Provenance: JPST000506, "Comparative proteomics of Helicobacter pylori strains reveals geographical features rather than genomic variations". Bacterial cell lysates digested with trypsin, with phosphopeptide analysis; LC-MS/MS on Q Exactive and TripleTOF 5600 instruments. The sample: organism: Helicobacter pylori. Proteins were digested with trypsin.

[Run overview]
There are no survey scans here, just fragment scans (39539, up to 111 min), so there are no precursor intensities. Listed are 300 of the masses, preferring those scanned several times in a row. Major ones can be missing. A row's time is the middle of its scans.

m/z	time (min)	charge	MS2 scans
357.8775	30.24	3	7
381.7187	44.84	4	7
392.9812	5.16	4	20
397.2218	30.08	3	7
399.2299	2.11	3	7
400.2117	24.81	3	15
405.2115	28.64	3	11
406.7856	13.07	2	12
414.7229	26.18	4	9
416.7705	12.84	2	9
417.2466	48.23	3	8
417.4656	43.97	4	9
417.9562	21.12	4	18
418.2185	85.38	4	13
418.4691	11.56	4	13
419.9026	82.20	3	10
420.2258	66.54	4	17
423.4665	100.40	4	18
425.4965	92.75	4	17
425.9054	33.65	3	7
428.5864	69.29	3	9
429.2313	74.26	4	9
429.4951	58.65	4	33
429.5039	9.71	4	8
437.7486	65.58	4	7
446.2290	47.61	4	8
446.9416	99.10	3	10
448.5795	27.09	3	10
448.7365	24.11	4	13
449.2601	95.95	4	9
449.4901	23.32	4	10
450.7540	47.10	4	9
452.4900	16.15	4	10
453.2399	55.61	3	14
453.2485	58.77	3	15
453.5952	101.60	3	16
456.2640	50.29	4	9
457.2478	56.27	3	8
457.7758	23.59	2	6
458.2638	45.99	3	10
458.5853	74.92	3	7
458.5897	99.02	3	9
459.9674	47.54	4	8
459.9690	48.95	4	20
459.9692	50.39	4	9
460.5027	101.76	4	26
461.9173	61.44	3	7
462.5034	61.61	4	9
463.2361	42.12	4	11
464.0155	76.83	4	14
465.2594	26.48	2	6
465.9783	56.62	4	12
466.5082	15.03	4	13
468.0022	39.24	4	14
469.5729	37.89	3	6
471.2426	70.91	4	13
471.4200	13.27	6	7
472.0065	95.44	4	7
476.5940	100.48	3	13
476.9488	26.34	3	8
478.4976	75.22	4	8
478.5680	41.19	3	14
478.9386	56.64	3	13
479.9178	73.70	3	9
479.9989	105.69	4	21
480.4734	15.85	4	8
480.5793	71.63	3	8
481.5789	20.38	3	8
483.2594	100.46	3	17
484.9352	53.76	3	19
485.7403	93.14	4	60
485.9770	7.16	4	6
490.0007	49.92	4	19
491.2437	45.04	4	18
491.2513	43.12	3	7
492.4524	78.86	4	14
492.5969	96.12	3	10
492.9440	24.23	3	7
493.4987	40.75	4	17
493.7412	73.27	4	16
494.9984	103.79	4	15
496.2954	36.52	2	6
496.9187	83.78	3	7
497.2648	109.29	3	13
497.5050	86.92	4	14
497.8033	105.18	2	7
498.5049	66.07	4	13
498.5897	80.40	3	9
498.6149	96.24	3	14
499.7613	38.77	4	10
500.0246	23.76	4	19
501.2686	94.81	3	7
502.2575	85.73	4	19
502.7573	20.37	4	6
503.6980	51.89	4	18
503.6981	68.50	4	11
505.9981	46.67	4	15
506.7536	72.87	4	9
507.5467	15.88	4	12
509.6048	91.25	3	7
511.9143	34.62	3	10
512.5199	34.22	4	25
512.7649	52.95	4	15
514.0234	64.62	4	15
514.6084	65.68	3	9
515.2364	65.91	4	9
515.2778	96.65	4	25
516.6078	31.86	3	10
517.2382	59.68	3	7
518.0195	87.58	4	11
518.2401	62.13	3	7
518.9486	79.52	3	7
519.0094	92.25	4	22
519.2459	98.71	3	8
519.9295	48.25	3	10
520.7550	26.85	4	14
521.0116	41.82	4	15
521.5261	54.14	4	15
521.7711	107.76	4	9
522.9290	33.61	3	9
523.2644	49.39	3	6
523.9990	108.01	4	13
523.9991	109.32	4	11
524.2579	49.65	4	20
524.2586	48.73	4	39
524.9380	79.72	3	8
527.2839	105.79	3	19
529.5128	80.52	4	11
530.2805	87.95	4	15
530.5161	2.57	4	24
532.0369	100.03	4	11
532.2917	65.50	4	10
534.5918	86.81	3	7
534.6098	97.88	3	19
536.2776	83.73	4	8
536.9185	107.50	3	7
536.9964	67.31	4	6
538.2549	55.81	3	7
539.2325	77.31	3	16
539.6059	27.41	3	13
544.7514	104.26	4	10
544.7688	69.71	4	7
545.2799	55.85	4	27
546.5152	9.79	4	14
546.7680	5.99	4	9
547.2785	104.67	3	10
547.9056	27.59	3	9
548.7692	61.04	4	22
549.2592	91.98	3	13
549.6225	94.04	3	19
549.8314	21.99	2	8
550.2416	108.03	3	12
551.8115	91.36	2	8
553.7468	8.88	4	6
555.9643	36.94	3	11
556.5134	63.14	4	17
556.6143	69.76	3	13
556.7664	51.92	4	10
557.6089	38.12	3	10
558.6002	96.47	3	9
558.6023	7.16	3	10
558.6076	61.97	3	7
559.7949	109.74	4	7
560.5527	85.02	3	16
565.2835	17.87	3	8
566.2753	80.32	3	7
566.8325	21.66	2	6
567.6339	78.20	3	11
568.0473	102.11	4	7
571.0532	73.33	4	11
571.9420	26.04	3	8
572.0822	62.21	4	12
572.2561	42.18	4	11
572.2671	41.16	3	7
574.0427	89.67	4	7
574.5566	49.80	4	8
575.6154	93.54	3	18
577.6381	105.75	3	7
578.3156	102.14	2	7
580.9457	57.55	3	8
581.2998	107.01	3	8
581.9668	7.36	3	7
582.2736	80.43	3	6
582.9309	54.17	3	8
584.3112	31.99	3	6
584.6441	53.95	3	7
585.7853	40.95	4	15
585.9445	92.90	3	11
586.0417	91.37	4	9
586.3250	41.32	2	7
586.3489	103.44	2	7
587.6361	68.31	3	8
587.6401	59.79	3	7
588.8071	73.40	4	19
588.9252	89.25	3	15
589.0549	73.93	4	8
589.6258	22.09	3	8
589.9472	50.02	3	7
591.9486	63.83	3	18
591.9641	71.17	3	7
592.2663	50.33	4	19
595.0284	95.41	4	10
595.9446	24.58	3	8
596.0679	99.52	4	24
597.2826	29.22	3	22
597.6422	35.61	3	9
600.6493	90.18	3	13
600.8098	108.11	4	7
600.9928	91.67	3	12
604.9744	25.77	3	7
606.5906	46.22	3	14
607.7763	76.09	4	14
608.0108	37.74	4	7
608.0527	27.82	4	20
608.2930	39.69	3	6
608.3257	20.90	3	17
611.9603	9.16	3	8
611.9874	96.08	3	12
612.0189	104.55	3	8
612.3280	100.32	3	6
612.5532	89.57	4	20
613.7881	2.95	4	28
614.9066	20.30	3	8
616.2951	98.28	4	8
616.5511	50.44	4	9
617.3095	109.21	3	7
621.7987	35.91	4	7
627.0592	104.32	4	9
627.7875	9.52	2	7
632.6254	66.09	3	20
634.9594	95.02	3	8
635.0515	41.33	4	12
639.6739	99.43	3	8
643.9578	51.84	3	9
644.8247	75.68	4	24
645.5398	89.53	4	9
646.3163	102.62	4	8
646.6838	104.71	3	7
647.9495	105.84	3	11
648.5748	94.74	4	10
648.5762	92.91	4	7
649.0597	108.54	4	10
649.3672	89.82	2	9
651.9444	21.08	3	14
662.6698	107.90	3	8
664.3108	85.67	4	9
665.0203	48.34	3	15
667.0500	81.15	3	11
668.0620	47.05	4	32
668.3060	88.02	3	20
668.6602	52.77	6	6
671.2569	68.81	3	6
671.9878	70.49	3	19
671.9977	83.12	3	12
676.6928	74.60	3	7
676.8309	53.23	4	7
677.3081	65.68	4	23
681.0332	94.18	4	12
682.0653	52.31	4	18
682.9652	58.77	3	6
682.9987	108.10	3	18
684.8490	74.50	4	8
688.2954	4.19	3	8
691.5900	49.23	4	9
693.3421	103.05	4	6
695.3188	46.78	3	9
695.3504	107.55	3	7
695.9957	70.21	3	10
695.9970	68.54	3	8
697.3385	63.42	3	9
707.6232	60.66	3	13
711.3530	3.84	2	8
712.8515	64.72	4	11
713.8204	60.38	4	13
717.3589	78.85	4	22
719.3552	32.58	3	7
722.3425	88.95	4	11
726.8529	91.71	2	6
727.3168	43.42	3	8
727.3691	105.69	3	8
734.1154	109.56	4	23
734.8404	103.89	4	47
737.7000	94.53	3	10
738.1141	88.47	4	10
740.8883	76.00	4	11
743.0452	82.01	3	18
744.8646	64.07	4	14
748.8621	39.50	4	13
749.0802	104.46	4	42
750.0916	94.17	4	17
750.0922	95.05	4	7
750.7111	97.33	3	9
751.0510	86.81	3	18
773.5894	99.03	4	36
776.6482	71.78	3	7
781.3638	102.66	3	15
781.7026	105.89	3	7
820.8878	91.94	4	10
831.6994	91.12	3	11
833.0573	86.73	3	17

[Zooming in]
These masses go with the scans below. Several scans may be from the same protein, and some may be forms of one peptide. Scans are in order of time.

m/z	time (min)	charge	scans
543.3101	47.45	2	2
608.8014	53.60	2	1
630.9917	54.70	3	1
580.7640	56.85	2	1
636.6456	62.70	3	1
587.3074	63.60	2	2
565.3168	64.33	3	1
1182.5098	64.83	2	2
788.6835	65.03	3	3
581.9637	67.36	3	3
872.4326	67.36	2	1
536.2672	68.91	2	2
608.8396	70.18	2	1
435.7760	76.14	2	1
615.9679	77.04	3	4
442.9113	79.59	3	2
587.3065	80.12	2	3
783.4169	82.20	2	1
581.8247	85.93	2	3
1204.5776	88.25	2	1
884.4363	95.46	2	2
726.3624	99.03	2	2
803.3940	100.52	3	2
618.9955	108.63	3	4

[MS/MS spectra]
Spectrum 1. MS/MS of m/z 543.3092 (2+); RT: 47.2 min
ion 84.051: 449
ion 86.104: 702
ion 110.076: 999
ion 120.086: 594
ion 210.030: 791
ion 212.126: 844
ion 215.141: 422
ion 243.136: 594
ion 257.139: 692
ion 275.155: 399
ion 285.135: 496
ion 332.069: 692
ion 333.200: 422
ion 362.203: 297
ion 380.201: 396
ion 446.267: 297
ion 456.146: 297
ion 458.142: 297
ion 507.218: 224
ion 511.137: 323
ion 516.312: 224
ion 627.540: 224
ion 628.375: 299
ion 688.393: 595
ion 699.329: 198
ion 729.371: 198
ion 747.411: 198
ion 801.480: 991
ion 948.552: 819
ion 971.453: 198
Best hit: HFILEITGR - 0.99
Protein: a variant or close relative of Pyrroline-5-carboxylate reductase (proC, A0A7K1P0S5)
Interpreted peaks: 257.139: a2+, 285.135: b2+, 380.201: b3-H2O+, 446.267: y4+, 688.393: y6+, 801.480: y7+, 948.552: y8+

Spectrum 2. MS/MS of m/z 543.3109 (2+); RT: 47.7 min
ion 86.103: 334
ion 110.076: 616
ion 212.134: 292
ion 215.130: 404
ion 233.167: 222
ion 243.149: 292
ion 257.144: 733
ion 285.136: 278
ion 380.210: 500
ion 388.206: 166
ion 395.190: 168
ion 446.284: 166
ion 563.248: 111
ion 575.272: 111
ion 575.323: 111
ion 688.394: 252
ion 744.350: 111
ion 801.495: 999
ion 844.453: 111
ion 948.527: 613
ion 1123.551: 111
The same precursor as scan 1. The peaks in common include that scan's b2+, y6+ and y7+.
Best hit: HFILEITGR - 0.99
Protein: a variant or close relative of Pyrroline-5-carboxylate reductase (proC, A0A7K1P0S5)
Interpreted peaks: 110.076: a1+, 215.130: y4-NH3++, 257.144: a2+, 285.136: b2+, 380.210: b3-H2O+, 446.284: y4+, 575.323: y5+, 688.394: y6+, 801.495: y7+, 948.527: y8+

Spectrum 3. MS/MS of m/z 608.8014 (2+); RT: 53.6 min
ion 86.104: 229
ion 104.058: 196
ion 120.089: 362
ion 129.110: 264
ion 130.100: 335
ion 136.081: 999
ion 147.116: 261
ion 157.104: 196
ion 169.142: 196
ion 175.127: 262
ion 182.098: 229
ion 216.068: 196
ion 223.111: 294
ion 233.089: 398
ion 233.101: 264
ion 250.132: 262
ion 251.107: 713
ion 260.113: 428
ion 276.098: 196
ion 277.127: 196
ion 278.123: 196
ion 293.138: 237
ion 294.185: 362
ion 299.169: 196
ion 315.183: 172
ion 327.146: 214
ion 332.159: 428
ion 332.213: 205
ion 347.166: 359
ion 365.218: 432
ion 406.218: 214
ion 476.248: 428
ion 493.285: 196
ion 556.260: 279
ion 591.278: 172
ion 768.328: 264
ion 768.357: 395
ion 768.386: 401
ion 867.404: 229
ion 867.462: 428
Best hit: YSVVGSMQAFK - 0.99
Protein: a variant or close relative of Flagella basal body P-ring formation protein FlgA (A0A6F8E8M6)
Interpreted peaks: 136.081: a1+, 147.116: y1+, 223.111: a2+, 233.089: b2-H2O+, 251.107: b2+, 260.113: internal MQ, 294.185: y2+, 332.159: b3-H2O+, 347.166: y6-H2O++, 365.218: y3+, 476.248: y4-NH3+, 493.285: y4+, 768.357: y7+, 867.462: y8+

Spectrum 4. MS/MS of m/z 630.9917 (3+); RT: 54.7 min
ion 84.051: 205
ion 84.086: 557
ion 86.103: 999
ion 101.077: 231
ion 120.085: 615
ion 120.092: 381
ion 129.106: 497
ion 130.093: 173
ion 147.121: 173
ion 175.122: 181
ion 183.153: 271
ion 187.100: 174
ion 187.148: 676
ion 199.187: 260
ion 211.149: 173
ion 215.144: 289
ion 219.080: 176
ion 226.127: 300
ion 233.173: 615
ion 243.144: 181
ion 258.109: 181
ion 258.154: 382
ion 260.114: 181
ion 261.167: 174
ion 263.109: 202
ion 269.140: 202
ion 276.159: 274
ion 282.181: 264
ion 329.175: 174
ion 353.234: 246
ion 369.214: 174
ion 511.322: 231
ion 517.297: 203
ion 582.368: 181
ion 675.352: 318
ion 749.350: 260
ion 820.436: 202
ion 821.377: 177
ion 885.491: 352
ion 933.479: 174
Best hit: LFDMKENKPLASGLAEK - 0.90
Protein: Acetate kinase (ackA, Q9ZKU5)
Interpreted peaks: 129.106: y1-H2O+, 233.173: a2+, 243.144: b2-H2O+, 258.154: y2-H2O+, 261.167: b2+, 276.159: y2+, 282.181: internal PLA, 329.175: y3-H2O+, 369.214: internal PLAS, 517.297: y5+, 675.352: y7+, 885.491: y9+

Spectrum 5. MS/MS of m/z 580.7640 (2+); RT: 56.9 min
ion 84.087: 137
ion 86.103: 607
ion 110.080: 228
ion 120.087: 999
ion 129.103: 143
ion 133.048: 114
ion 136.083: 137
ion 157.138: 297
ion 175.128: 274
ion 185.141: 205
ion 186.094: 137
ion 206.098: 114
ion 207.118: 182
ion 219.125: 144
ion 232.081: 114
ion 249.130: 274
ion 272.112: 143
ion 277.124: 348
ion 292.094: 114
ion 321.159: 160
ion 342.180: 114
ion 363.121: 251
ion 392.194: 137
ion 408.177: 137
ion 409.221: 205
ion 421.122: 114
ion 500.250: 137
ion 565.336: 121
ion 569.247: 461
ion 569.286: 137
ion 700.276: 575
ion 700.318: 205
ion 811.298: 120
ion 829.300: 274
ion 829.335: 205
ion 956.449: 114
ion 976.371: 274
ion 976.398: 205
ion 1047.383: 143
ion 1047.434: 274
Best hit: LAFEMC[+57.0215]AYR - 0.99
Protein: a variant or close relative of Acetate kinase (ackA, Q9ZKU5)
Interpreted peaks: 157.138: a2+, 321.159: y2-NH3+, 392.194: y3-NH3+, 409.221: y3+, 421.122: internal EMC[+57.0215], 569.247: y4+, 700.276: y5+, 811.298: y6-H2O+, 829.335: y6+, 976.398: y7+, 1047.434: y8+

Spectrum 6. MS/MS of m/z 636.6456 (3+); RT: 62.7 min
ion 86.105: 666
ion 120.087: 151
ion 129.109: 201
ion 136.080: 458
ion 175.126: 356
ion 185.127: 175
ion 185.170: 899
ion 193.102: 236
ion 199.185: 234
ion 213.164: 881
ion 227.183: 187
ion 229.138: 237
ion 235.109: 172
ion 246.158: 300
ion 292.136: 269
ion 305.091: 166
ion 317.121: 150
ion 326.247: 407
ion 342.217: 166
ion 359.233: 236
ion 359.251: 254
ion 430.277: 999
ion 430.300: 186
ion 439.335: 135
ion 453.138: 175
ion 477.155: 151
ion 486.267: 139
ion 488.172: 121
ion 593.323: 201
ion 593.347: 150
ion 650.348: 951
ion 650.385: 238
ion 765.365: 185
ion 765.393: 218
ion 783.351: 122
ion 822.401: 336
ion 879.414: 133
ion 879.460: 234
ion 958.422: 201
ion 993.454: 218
Best hit: VIILC[+57.0215]GSGDNGGDGYALAR - 0.99
Protein: NAD(P)H-hydrate epimerase (nnrE, A0A7K1NZ85)
Interpreted peaks: 185.127: internal AL, 185.170: a2+, 213.164: b2+, 229.138: y2-NH3+, 235.109: internal YA, 246.158: y2+, 305.091: internal C[+57.0215]GS, 326.247: b3+, 342.217: y3-NH3+, 359.233: y3+, 430.277: y4+, 439.335: b4+, 593.347: y5+, 650.348: y6+, 765.393: y7+, 783.351: y16-NH3++, 822.401: y8+, 879.414: y9+, 993.454: y10+

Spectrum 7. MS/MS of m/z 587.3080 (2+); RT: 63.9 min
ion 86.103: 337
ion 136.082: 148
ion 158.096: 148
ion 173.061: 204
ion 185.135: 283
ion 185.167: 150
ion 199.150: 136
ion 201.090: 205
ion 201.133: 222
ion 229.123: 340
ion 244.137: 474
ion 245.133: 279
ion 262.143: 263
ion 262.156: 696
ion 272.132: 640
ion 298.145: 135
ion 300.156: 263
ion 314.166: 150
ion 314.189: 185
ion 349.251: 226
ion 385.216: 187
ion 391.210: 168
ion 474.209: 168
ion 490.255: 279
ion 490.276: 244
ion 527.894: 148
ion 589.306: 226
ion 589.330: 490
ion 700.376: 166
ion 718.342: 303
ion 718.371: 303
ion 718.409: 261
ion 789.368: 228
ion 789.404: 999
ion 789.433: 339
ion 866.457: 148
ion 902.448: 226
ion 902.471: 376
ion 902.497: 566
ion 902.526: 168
Best hit: N[+0.9840]GVLAEVVESR - 0.98
Protein: a variant or close relative of Aminopeptidase HP_1037 (HP_1037, O25681)
Interpreted peaks: 158.096: y1-NH3+, 173.061: b2+, 201.090: internal AE, 229.123: internal EV, 244.137: a3+, 245.133: y2-NH3+, 262.156: y2+, 272.132: b3+, 300.156: internal AEV, 385.216: b4+, 490.255: y4+, 589.330: y5+, 700.376: y6-H2O+, 718.371: y6+, 789.404: y7+, 902.497: y8+

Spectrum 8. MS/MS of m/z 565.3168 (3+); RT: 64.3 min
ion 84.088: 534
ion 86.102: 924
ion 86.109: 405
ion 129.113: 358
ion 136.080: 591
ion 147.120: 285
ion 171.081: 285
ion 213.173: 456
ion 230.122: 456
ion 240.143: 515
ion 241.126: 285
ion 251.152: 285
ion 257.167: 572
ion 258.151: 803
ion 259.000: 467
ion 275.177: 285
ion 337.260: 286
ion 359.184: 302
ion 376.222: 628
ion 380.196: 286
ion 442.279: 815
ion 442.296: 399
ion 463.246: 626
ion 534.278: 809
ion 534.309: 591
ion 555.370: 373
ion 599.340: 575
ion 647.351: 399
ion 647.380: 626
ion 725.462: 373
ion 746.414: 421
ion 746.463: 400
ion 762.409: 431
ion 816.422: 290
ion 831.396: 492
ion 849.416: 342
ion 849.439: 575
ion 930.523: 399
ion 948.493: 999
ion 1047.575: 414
Best hit: KLIEDYSVVLASTQK - 0.99
Protein: ABC transporter permease (C2842_03830, A0AAC8N258)
Interpreted peaks: 257.167: y2-H2O+, 258.151: y2-NH3+, 275.177: y2+, 337.260: b3-H2O+, 359.184: y3-NH3+, 376.222: y3+, 463.246: y4+, 534.278: y5+, 599.340: b5+, 647.380: y6+, 746.463: y7+, 762.409: b6+, 831.396: b7-H2O+, 849.439: b7+, 930.523: b8-H2O+, 948.493: b8+, 1047.575: b9+

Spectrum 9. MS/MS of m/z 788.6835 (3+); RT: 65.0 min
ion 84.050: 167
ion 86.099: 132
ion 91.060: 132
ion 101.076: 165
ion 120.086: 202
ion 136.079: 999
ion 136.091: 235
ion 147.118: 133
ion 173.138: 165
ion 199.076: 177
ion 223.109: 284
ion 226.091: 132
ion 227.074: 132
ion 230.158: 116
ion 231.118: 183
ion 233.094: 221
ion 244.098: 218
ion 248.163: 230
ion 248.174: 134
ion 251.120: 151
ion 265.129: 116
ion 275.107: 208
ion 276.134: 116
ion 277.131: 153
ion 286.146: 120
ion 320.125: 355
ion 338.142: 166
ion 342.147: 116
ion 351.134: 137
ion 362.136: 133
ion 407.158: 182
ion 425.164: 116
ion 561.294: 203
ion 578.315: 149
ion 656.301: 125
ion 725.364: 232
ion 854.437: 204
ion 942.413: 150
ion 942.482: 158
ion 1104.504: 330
Best hit: SSYSYSLNETQYSEFQTTTK - 0.60 / SSYSYSINETQYSEFQTTTK - 0.30
Protein: SabA N-terminal extracellular adhesion domain-containing protein (B0X41_02775, A0AB36KD07) (or a close relative)
Interpreted peaks for the first candidate: 86.099: immonium L/I, 136.079: immonium Y, 147.118: y1+, 230.158: y2-H2O+, 248.163: y2+, 320.125: b3-H2O+, 338.142: b3+, 407.158: b4-H2O+, 425.164: b4+, 561.294: y5-NH3+, 578.315: y5+, 725.364: y6+, 854.437: y7+, 1104.504: y9+

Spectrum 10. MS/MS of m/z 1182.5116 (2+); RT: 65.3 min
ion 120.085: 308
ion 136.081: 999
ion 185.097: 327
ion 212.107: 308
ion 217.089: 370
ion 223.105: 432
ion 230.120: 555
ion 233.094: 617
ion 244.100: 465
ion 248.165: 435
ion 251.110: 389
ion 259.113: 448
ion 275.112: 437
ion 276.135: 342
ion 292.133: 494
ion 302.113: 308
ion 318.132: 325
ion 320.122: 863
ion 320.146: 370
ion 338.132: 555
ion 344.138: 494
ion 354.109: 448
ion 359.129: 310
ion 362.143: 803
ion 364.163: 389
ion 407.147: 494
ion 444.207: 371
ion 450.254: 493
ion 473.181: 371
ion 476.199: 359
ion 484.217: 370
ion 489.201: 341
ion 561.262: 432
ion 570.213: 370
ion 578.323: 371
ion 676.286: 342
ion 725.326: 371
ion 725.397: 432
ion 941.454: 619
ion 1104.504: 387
Best hit: SSYSYSLNETQYSEFQTTTK - 0.60 / SSYSYSINETQYSEFQTTTK - 0.30
Protein: SabA N-terminal extracellular adhesion domain-containing protein (B0X41_02775, A0AB36KD07) (or a close relative)
Interpreted peaks for the first candidate: 248.165: y2+, 320.122: b3-H2O+, 338.132: b3+, 407.147: b4-H2O+, 444.207: internal SLNE, 450.254: y4+, 570.213: b5-H2O+, 578.323: y5+, 725.397: y6+, 941.454: y8+, 1104.504: y9+

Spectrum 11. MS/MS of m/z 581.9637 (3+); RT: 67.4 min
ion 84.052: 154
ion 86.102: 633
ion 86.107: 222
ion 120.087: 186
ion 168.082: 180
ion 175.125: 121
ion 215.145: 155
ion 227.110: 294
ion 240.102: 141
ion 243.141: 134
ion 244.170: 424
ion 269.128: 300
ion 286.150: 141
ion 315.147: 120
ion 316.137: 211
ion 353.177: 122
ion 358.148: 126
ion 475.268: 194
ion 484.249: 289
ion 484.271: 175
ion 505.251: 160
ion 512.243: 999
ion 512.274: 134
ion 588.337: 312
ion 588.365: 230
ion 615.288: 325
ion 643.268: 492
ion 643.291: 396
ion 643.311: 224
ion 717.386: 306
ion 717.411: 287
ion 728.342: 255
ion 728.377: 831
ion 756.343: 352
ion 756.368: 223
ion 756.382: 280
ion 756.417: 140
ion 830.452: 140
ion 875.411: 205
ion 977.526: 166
Best hit: ERPEMIIEQIC[+57.0215]TPK - 0.99
Protein: Pyrroline-5-carboxylate reductase (proC, A0A7K1P0S5)
Interpreted peaks: 244.170: y2+, 269.128: b2-NH3+, 286.150: b2+, 358.148: internal PEM, 484.249: a4+, 484.271: internal IIEQ, 505.251: y4+, 512.243: b4+, 615.288: a5+, 643.291: b5+, 728.377: y6-H2O+, 756.368: b6+, 875.411: y7+

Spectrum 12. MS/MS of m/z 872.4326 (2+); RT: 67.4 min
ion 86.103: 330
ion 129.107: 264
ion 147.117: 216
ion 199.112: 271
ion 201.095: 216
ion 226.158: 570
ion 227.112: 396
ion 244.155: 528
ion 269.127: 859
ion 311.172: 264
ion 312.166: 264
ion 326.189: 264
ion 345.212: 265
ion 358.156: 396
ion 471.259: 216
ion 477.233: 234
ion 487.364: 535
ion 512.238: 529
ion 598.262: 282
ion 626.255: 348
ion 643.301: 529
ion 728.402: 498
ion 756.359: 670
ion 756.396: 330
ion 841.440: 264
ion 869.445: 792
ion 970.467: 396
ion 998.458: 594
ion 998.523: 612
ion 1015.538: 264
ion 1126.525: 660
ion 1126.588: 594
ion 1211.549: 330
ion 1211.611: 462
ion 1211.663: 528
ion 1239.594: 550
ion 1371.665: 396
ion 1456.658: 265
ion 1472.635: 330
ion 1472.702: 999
Same neutral mass as scan 11, in a different charge state and at about the same time. The peaks in common include that scan's b4+, b5+ and b6+.
Best hit: ERPEMIIEQIC[+57.0215]TPK - 0.98
Protein: Pyrroline-5-carboxylate reductase (proC, A0A7K1P0S5)
Interpreted peaks: 147.117: y1+, 244.155: y2+, 269.127: b2-NH3+, 345.212: y3+, 512.238: b4+, 626.255: b5-NH3+, 643.301: b5+, 728.402: y6-H2O+, 756.359: b6+, 841.440: a7+, 869.445: b7+, 970.467: y8-H2O+, 998.523: b8+, 1126.525: b9+, 1239.594: b10+

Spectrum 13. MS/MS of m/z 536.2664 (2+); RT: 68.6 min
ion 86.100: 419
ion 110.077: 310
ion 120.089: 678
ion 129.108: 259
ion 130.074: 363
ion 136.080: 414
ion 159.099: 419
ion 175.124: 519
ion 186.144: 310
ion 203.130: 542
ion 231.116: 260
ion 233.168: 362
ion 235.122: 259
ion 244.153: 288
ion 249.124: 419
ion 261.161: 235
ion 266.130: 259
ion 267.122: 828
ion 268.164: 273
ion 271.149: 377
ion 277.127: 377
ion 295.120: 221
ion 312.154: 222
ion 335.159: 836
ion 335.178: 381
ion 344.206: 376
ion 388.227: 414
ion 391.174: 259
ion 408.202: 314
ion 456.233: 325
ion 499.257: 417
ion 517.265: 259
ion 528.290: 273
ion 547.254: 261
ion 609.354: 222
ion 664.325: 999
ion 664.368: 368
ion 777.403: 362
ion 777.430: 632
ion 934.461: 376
Best hit: M[+15.9949]FLFENVR - 0.90
Protein: Cytosine-specific methyltransferase (B0X41_02135, A0AB36KI22)
Interpreted peaks: 86.100: immonium L/I, 175.124: y1+, 231.116: b2-CH4SO+, 267.122: a2+, 295.120: b2+, 388.227: y3+, 408.202: b3+, 499.257: y4-H2O+, 517.265: y4+, 664.325: y5+, 777.430: y6+

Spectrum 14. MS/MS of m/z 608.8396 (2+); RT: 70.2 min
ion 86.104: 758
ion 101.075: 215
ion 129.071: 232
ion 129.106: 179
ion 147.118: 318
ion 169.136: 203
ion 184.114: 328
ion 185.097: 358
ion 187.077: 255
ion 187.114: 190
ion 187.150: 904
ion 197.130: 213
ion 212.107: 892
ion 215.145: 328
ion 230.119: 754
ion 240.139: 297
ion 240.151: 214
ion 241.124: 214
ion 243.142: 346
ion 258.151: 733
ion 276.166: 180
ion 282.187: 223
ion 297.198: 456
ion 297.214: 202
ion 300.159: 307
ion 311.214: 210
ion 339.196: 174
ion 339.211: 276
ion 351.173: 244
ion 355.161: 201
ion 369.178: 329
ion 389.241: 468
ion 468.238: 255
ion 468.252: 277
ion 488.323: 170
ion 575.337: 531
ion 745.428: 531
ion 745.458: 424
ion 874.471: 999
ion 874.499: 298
Best hit: GATIEGLSVLEK - 0.99
Protein: Pyrroline-5-carboxylate reductase (proC, A0A7K1P0S5)
Interpreted peaks: 101.075: a2+, 129.071: b2+, 129.106: y1-H2O+, 147.118: y1+, 212.107: b3-H2O+, 230.119: b3+, 258.151: y2-H2O+, 276.166: y2+, 300.159: internal IEG, 389.241: y3+, 488.323: y4+, 575.337: y5+, 745.458: y7+, 874.499: y8+

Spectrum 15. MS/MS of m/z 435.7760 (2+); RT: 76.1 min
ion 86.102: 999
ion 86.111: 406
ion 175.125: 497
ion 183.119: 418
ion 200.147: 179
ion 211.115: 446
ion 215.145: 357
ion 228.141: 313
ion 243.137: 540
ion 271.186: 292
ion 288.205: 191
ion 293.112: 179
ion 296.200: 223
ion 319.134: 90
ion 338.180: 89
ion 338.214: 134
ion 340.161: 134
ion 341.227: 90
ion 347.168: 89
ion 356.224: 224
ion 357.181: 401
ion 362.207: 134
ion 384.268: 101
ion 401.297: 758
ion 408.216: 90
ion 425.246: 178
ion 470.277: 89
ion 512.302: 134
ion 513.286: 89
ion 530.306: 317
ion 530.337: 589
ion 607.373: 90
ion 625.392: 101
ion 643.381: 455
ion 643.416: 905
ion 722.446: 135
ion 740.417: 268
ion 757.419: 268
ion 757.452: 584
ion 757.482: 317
Best hit: LNLELLR - 0.99
Protein: ABC transporter permease (C2842_03830, A0AAC8N258)
Interpreted peaks: 175.125: y1+, 200.147: a2+, 211.115: b2-NH3+, 215.145: internal LE-CO, 228.141: b2+, 243.137: internal LE, 271.186: y2-NH3+, 288.205: y2+, 338.214: internal LEL-H2O, 341.227: b3+, 356.224: internal LEL, 357.181: internal NLE, 384.268: y3-NH3+, 401.297: y3+, 470.277: b4+, 512.302: y4-H2O+, 513.286: y4-NH3+, 530.337: y4+, 625.392: y5-H2O+, 643.416: y5+, 740.417: y6-NH3+, 757.452: y6+

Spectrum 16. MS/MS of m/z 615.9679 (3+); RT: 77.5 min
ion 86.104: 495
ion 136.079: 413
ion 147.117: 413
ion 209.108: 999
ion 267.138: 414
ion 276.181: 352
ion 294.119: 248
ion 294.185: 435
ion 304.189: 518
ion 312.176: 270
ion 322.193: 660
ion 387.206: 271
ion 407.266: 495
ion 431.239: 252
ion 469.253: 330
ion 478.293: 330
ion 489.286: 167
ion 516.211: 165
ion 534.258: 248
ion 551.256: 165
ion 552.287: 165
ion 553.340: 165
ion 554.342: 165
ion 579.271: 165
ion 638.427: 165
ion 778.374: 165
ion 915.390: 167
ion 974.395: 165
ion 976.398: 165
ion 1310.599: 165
Best hit: no peptide assigned

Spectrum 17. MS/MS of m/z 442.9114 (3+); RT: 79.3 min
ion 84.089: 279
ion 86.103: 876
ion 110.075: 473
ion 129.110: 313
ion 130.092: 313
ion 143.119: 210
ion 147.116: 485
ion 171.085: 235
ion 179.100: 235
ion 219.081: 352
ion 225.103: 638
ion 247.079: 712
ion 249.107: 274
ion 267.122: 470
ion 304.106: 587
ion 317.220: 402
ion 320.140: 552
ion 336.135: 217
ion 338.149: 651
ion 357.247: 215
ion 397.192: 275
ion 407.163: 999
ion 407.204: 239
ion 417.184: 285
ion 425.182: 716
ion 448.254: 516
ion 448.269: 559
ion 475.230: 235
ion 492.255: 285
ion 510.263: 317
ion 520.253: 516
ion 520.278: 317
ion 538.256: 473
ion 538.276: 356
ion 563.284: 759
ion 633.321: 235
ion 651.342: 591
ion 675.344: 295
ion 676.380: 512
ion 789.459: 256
Best hit: AEHSILLDMGIK - 0.99
Protein: Aminopeptidase HP_1037 (HP_1037, O25681)
Interpreted peaks: 110.075: immonium H, 130.092: y1-NH3+, 147.116: y1+, 219.081: internal DM-CO, 225.103: internal HS, 247.079: internal DM, 317.220: y3+, 320.140: b3-H2O+, 338.149: b3+, 397.192: a4+, 407.163: b4-H2O+, 417.184: internal LDMG, 425.182: b4+, 448.254: y4+, 510.263: a5+, 520.253: b5-H2O+, 538.256: b5+, 563.284: y5+, 633.321: b6-H2O+, 651.342: b6+, 676.380: y6+, 789.459: y7+

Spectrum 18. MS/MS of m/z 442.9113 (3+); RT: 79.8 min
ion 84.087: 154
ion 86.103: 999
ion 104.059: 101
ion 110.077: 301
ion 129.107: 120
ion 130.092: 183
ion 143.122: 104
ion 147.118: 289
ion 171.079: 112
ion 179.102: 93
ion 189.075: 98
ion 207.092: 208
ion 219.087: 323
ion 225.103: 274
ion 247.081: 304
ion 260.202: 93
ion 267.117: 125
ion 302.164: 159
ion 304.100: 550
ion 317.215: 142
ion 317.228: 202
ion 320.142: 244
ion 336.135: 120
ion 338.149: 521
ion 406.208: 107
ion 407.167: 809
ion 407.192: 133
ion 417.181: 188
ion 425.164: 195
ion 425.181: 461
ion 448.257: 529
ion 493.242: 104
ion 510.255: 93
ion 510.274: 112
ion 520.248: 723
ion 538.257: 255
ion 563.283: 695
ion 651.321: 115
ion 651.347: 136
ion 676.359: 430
Same precursor as scan 17. Recurring here: scan 17's b3+, b4+, b5+, b6+, y1+, y3+, y4+ and y5+.
Best hit: AEHSILLDMGIK - 0.99
Protein: Aminopeptidase HP_1037 (HP_1037, O25681)
Interpreted peaks: 147.118: y1+, 207.092: internal HS-H2O, 225.103: internal HS, 260.202: y2+, 304.100: internal DMG, 317.215: y3+, 320.142: b3-H2O+, 338.149: b3+, 407.167: b4-H2O+, 417.181: internal LDMG, 425.181: b4+, 448.257: y4+, 510.274: a5+, 520.248: b5-H2O+, 538.257: b5+, 563.283: y5+, 651.347: b6+, 676.359: y6+

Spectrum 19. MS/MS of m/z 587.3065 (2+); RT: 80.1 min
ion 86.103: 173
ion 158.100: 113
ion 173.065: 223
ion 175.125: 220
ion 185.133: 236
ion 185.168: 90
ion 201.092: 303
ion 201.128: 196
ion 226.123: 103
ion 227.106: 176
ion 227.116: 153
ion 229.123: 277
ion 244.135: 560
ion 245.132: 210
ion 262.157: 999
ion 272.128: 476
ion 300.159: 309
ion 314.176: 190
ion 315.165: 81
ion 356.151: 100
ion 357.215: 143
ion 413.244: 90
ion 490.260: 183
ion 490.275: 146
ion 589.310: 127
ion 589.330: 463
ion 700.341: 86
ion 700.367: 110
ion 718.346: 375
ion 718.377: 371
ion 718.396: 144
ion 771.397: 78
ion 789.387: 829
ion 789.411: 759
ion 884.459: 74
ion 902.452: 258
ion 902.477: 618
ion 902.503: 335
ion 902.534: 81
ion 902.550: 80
The same precursor as scan 7, but 16 min later. Shared peaks include that scan's b3+, y2+, y4+, y5+, y6+, y7+ and y8+.
Best hit: N[+0.9840]GVLAEVVESR - 0.98
Protein: a variant or close relative of Aminopeptidase HP_1037 (HP_1037, O25681)
Interpreted peaks: 158.100: y1-NH3+, 175.125: y1+, 185.133: internal LA, 201.092: internal AE, 201.128: internal EV-CO, 229.123: internal EV, 244.135: a3+, 245.132: y2-NH3+, 262.157: y2+, 272.128: b3+, 300.159: internal AEV, 314.176: internal LAE, 413.244: internal VLAE, 490.260: y4+, 589.330: y5+, 700.367: y6-H2O+, 718.377: y6+, 771.397: y7-H2O+, 789.411: y7+, 884.459: y8-H2O+, 902.503: y8+

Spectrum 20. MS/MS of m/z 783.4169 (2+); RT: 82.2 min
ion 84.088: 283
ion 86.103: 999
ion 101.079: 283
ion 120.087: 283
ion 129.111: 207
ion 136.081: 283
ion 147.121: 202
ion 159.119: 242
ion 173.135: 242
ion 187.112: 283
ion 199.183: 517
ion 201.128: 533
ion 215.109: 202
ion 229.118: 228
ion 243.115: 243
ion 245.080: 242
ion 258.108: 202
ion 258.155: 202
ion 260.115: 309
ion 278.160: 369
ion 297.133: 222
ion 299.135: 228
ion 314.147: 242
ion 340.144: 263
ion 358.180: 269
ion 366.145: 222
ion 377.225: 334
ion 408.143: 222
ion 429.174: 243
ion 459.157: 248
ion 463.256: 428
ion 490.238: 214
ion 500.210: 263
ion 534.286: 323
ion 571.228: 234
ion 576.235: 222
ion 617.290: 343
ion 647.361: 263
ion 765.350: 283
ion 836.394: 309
Best hit: LIEDYSVVLASTQK - 0.60
Protein: ABC transporter permease (C2842_03830, A0AAC8N258), if the peptide is right
Interpreted peaks: 199.183: a2+, 258.155: y2-NH3+, 463.256: y4+, 534.286: y5+, 647.361: y6+

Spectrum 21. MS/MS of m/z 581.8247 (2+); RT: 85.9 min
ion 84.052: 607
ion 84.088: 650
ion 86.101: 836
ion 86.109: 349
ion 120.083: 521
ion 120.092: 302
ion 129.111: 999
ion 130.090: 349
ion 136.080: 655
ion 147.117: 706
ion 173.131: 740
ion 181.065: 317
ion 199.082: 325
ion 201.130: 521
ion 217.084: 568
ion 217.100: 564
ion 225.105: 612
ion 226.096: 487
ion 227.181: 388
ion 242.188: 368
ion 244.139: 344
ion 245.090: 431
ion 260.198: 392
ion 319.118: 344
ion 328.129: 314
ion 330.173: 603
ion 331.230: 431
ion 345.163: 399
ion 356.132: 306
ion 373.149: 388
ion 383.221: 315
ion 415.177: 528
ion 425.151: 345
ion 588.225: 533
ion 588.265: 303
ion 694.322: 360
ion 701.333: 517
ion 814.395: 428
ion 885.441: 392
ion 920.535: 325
Best hit: QNFSEIIALK - 0.90
Protein: ABC transporter permease (C2842_03830, A0AAC8N258)
Interpreted peaks: 120.083: immonium F, 130.090: y1-NH3+, 147.117: y1+, 225.105: b2-H2O+, 242.188: y2-H2O+, 260.198: y2+, 331.230: y3+, 373.149: b3-NH3+, 588.225: b5-H2O+, 701.333: b6-H2O+, 814.395: b7-H2O+, 885.441: b8-H2O+, 920.535: y8+

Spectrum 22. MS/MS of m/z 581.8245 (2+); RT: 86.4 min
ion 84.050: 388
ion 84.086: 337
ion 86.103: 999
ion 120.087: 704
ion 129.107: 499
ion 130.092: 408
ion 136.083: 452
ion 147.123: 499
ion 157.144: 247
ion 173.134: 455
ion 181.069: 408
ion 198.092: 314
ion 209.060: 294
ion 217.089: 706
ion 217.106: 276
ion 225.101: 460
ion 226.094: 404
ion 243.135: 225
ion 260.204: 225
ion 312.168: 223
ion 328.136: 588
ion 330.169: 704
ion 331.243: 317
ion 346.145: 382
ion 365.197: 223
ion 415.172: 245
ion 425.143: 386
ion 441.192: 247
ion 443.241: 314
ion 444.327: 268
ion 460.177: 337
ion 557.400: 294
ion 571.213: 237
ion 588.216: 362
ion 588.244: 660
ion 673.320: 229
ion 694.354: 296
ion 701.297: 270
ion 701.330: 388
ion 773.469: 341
Best hit: QNFSEIIALK - 0.99
Protein: ABC transporter permease (C2842_03830, A0AAC8N258)
Interpreted peaks: 129.107: y1-H2O+, 130.092: y1-NH3+, 225.101: b2-H2O+, 226.094: b2-NH3+, 260.204: y2+, 312.168: internal SEI-H2O, 330.169: internal SEI, 331.243: y3+, 444.327: y4+, 460.177: b4-NH3+, 557.400: y5+, 588.244: b5-H2O+, 701.330: b6-H2O+, 773.469: y7+

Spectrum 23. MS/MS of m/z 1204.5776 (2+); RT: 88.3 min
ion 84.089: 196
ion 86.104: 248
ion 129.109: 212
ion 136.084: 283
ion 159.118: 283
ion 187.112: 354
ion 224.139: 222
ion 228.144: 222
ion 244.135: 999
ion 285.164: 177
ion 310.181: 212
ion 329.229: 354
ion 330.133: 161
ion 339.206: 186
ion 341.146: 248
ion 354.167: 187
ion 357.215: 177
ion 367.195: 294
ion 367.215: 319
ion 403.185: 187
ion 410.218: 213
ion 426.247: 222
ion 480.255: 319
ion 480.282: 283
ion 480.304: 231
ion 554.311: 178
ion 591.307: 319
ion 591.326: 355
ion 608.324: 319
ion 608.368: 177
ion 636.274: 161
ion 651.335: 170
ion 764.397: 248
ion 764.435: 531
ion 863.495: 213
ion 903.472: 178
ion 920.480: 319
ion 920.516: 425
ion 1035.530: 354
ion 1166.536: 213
Best hit: SVGLINSQSDNGAMNGVGVQLGYK - 0.90
Protein: SabA N-terminal extracellular adhesion domain-containing protein (B0X41_02775, A0AB36KD07) (or a close relative)
Interpreted peaks: 159.118: a2+, 187.112: b2+, 244.135: b3+, 310.181: y2+, 339.206: b4-H2O+, 357.215: b4+, 367.195: y3+, 480.282: y4+, 591.307: y5-NH3+, 608.324: y5+, 764.435: y7+, 863.495: y8+, 903.472: y9-NH3+, 920.516: y9+

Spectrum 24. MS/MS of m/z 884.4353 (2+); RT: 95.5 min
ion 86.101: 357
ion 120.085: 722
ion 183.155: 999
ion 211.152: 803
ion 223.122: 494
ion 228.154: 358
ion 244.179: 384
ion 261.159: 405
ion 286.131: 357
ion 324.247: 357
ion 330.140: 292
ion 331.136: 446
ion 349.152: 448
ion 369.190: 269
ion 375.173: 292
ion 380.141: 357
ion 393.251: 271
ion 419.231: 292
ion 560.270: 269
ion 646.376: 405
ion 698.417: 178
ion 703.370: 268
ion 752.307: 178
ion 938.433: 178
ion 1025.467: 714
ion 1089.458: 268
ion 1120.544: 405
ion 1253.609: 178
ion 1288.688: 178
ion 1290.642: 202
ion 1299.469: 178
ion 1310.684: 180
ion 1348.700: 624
Best hit: FSNAPILSYELNASNK - 0.90
Protein: Flagella basal body P-ring formation protein FlgA (A0A6F8E8M6)
Interpreted peaks: 120.085: a1+, 261.159: y2+, 331.136: b3-H2O+, 349.152: b3+, 380.141: internal SYE, 419.231: y4+, 646.376: y6+, 703.370: internal PILSYE, 938.433: y8+, 1025.467: y9+, 1120.544: y10-H2O+, 1348.700: y12+

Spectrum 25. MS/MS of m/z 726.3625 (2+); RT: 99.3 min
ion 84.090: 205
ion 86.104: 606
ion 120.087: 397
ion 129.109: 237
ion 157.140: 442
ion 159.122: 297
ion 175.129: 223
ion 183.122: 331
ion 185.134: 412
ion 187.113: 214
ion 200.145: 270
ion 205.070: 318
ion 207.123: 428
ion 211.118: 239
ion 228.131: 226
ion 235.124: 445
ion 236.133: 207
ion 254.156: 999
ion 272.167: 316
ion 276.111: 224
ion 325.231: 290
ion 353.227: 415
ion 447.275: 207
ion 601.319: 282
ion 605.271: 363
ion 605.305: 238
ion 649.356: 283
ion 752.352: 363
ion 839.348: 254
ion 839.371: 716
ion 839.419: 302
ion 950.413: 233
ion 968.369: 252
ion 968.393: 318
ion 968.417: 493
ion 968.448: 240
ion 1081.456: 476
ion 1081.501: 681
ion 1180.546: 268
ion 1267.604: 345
Best hit: ALSVIESFGNC[+57.0215]VR - 0.99
Protein: Pyrroline-5-carboxylate reductase (proC, A0A7K1P0S5)
Interpreted peaks: 129.109: immonium R, 157.140: a2+, 185.134: b2+, 254.156: b3-H2O+, 272.167: b3+, 353.227: b4-H2O+, 605.271: y5+, 752.352: y6+, 839.371: y7+, 950.413: y8-H2O+, 968.417: y8+, 1081.501: y9+, 1180.546: y10+, 1267.604: y11+

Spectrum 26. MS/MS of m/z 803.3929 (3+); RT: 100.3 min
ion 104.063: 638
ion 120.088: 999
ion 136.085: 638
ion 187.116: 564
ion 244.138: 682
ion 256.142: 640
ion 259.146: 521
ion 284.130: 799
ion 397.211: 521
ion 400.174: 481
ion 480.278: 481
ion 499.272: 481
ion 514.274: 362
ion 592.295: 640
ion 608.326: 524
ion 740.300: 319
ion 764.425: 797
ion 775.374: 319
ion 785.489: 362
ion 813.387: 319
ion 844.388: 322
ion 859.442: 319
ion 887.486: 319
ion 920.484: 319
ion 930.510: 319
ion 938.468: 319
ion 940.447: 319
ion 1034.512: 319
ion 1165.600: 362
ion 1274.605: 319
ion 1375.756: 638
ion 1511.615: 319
Same neutral mass as scan 23, at another charge, but 12 min later. Shared peaks include scan 23's b3+, y4+, y5+ and y7+.
Best hit: SVGLINSQSDNGAMNGVGVQLGYK - 0.90
Protein: SabA N-terminal extracellular adhesion domain-containing protein (B0X41_02775, A0AB36KD07) (or a close relative)
Interpreted peaks: 244.138: b3+, 480.278: y4+, 608.326: y5+, 764.425: y7+, 920.484: y9+, 1165.600: y11+

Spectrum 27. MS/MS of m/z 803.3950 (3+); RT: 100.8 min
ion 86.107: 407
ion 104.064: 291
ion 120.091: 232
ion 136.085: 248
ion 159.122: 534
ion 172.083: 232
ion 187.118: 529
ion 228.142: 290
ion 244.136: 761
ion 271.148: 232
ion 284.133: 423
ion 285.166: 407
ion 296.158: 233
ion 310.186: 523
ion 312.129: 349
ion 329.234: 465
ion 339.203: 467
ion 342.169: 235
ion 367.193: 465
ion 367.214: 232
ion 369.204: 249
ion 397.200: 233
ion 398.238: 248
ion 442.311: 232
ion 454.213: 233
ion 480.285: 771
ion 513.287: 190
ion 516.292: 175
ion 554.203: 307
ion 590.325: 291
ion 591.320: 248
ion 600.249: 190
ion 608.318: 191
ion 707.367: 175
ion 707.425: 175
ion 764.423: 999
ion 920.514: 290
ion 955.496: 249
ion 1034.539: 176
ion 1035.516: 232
Same precursor as scan 26. Recurring here: that scan's b3+, y4+, y5+ and y7+.
Best hit: SVGLINSQSDNGAMNGVGVQLGYK - 0.90
Protein: SabA N-terminal extracellular adhesion domain-containing protein (B0X41_02775, A0AB36KD07) (or a close relative)
Interpreted peaks: 244.136: b3+, 296.158: y5-NH3++, 310.186: y2+, 339.203: b4-H2O+, 367.193: y3+, 398.238: internal GLIN, 480.285: y4+, 591.320: y5-NH3+, 608.318: y5+, 707.425: y6+, 764.423: y7+, 920.514: y9+, 1034.539: y10+

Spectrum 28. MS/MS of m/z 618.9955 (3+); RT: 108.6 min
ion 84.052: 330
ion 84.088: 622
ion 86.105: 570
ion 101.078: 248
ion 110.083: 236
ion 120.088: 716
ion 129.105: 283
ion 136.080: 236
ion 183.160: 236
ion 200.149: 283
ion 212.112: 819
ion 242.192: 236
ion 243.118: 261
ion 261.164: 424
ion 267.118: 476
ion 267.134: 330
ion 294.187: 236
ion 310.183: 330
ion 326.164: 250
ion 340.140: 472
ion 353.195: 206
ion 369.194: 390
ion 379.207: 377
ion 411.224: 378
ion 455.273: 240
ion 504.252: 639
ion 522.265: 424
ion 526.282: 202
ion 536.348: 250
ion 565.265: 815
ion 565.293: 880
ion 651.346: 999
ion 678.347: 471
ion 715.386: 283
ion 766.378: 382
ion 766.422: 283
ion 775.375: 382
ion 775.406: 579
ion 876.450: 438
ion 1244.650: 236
Best hit: KLFFDPNQVNLQTYK - 0.90
Protein: Aminopeptidase HP_1037 (HP_1037, O25681)
Interpreted peaks: 129.105: y1-H2O+, 136.080: immonium Y, 242.192: b2+, 310.183: y2+, 411.224: y3+, 522.265: y4-NH3+, 536.348: b4+, 651.346: b5+, 766.422: y6+

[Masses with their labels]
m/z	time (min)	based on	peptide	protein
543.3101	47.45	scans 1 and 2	HFILEITGR	a variant or close relative of proC
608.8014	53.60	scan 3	YSVVGSMQAFK	a variant or close relative of Flagella basal body P-ring formation protein FlgA (A0A6F8E8M6)
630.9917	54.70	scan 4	LFDMKENKPLASGLAEK	ackA
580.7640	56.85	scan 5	LAFEMC[+57.0215]AYR	a variant or close relative of ackA
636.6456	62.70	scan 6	VIILC[+57.0215]GSGDNGGDGYALAR	nnrE
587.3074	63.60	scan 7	N[+0.9840]GVLAEVVESR	a variant or close relative of HP_1037
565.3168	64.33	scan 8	KLIEDYSVVLASTQK	ABC transporter permease (A0AAC8N258)
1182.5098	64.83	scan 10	SSYSYSLNETQYSEFQTTTK (I or L uncertain)	SabA N-terminal extracellular adhesion domain-containing protein (A0AB36KD07) (or a close relative)
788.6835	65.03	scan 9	SSYSYSLNETQYSEFQTTTK (I or L uncertain)	SabA N-terminal extracellular adhesion domain-containing protein (A0AB36KD07) (or a close relative)
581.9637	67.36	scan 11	ERPEMIIEQIC[+57.0215]TPK	proC
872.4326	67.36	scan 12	ERPEMIIEQIC[+57.0215]TPK	proC
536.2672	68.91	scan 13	M[+15.9949]FLFENVR	Cytosine-specific methyltransferase (A0AB36KI22)
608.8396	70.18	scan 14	GATIEGLSVLEK	proC
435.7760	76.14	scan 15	LNLELLR	ABC transporter permease (A0AAC8N258)
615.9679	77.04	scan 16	unlabelled	-
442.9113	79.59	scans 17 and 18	AEHSILLDMGIK	HP_1037
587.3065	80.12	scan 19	N[+0.9840]GVLAEVVESR	a variant or close relative of HP_1037
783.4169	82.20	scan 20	LIEDYSVVLASTQK (uncertain)	ABC transporter permease (A0AAC8N258), if the peptide is right
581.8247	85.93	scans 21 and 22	QNFSEIIALK	ABC transporter permease (A0AAC8N258)
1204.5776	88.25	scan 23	SVGLINSQSDNGAMNGVGVQLGYK	SabA N-terminal extracellular adhesion domain-containing protein (A0AB36KD07) (or a close relative)
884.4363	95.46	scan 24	FSNAPILSYELNASNK	Flagella basal body P-ring formation protein FlgA (A0A6F8E8M6)
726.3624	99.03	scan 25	ALSVIESFGNC[+57.0215]VR	proC
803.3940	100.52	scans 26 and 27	SVGLINSQSDNGAMNGVGVQLGYK	SabA N-terminal extracellular adhesion domain-containing protein (A0AB36KD07) (or a close relative)
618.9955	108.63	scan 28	KLFFDPNQVNLQTYK	HP_1037

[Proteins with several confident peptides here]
- Scans 1, 2, 11, 12, 14 and 25: 4 peptides of Pyrroline-5-carboxylate reductase (proC, A0A7K1P0S5) or of its close relatives.
- Scans 3 and 24: 2 peptides of Flagella basal body P-ring formation protein FlgA (A0A6F8E8M6) or of its close relatives.
- Scans 4 and 5: 2 peptides of Acetate kinase (ackA, Q9ZKU5) or of its close relatives.
- Scans 7, 17, 18, 19 and 28: 3 peptides of Aminopeptidase HP_1037 (HP_1037, O25681) or of its close relatives.
- Scans 8, 15, 21 and 22: 3 peptides of ABC transporter permease (C2842_03830, A0AAC8N258). These scans cover residues 37-68 of its 268 residues. Scan 20 may belong here too.
- Scans 9, 10, 23, 26 and 27: 2 peptides of SabA N-terminal extracellular adhesion domain-containing protein (B0X41_02775, A0AB36KD07). These scans cover residues 283-302 and 311-334 of its 486 residues. Each could also come from a close relative.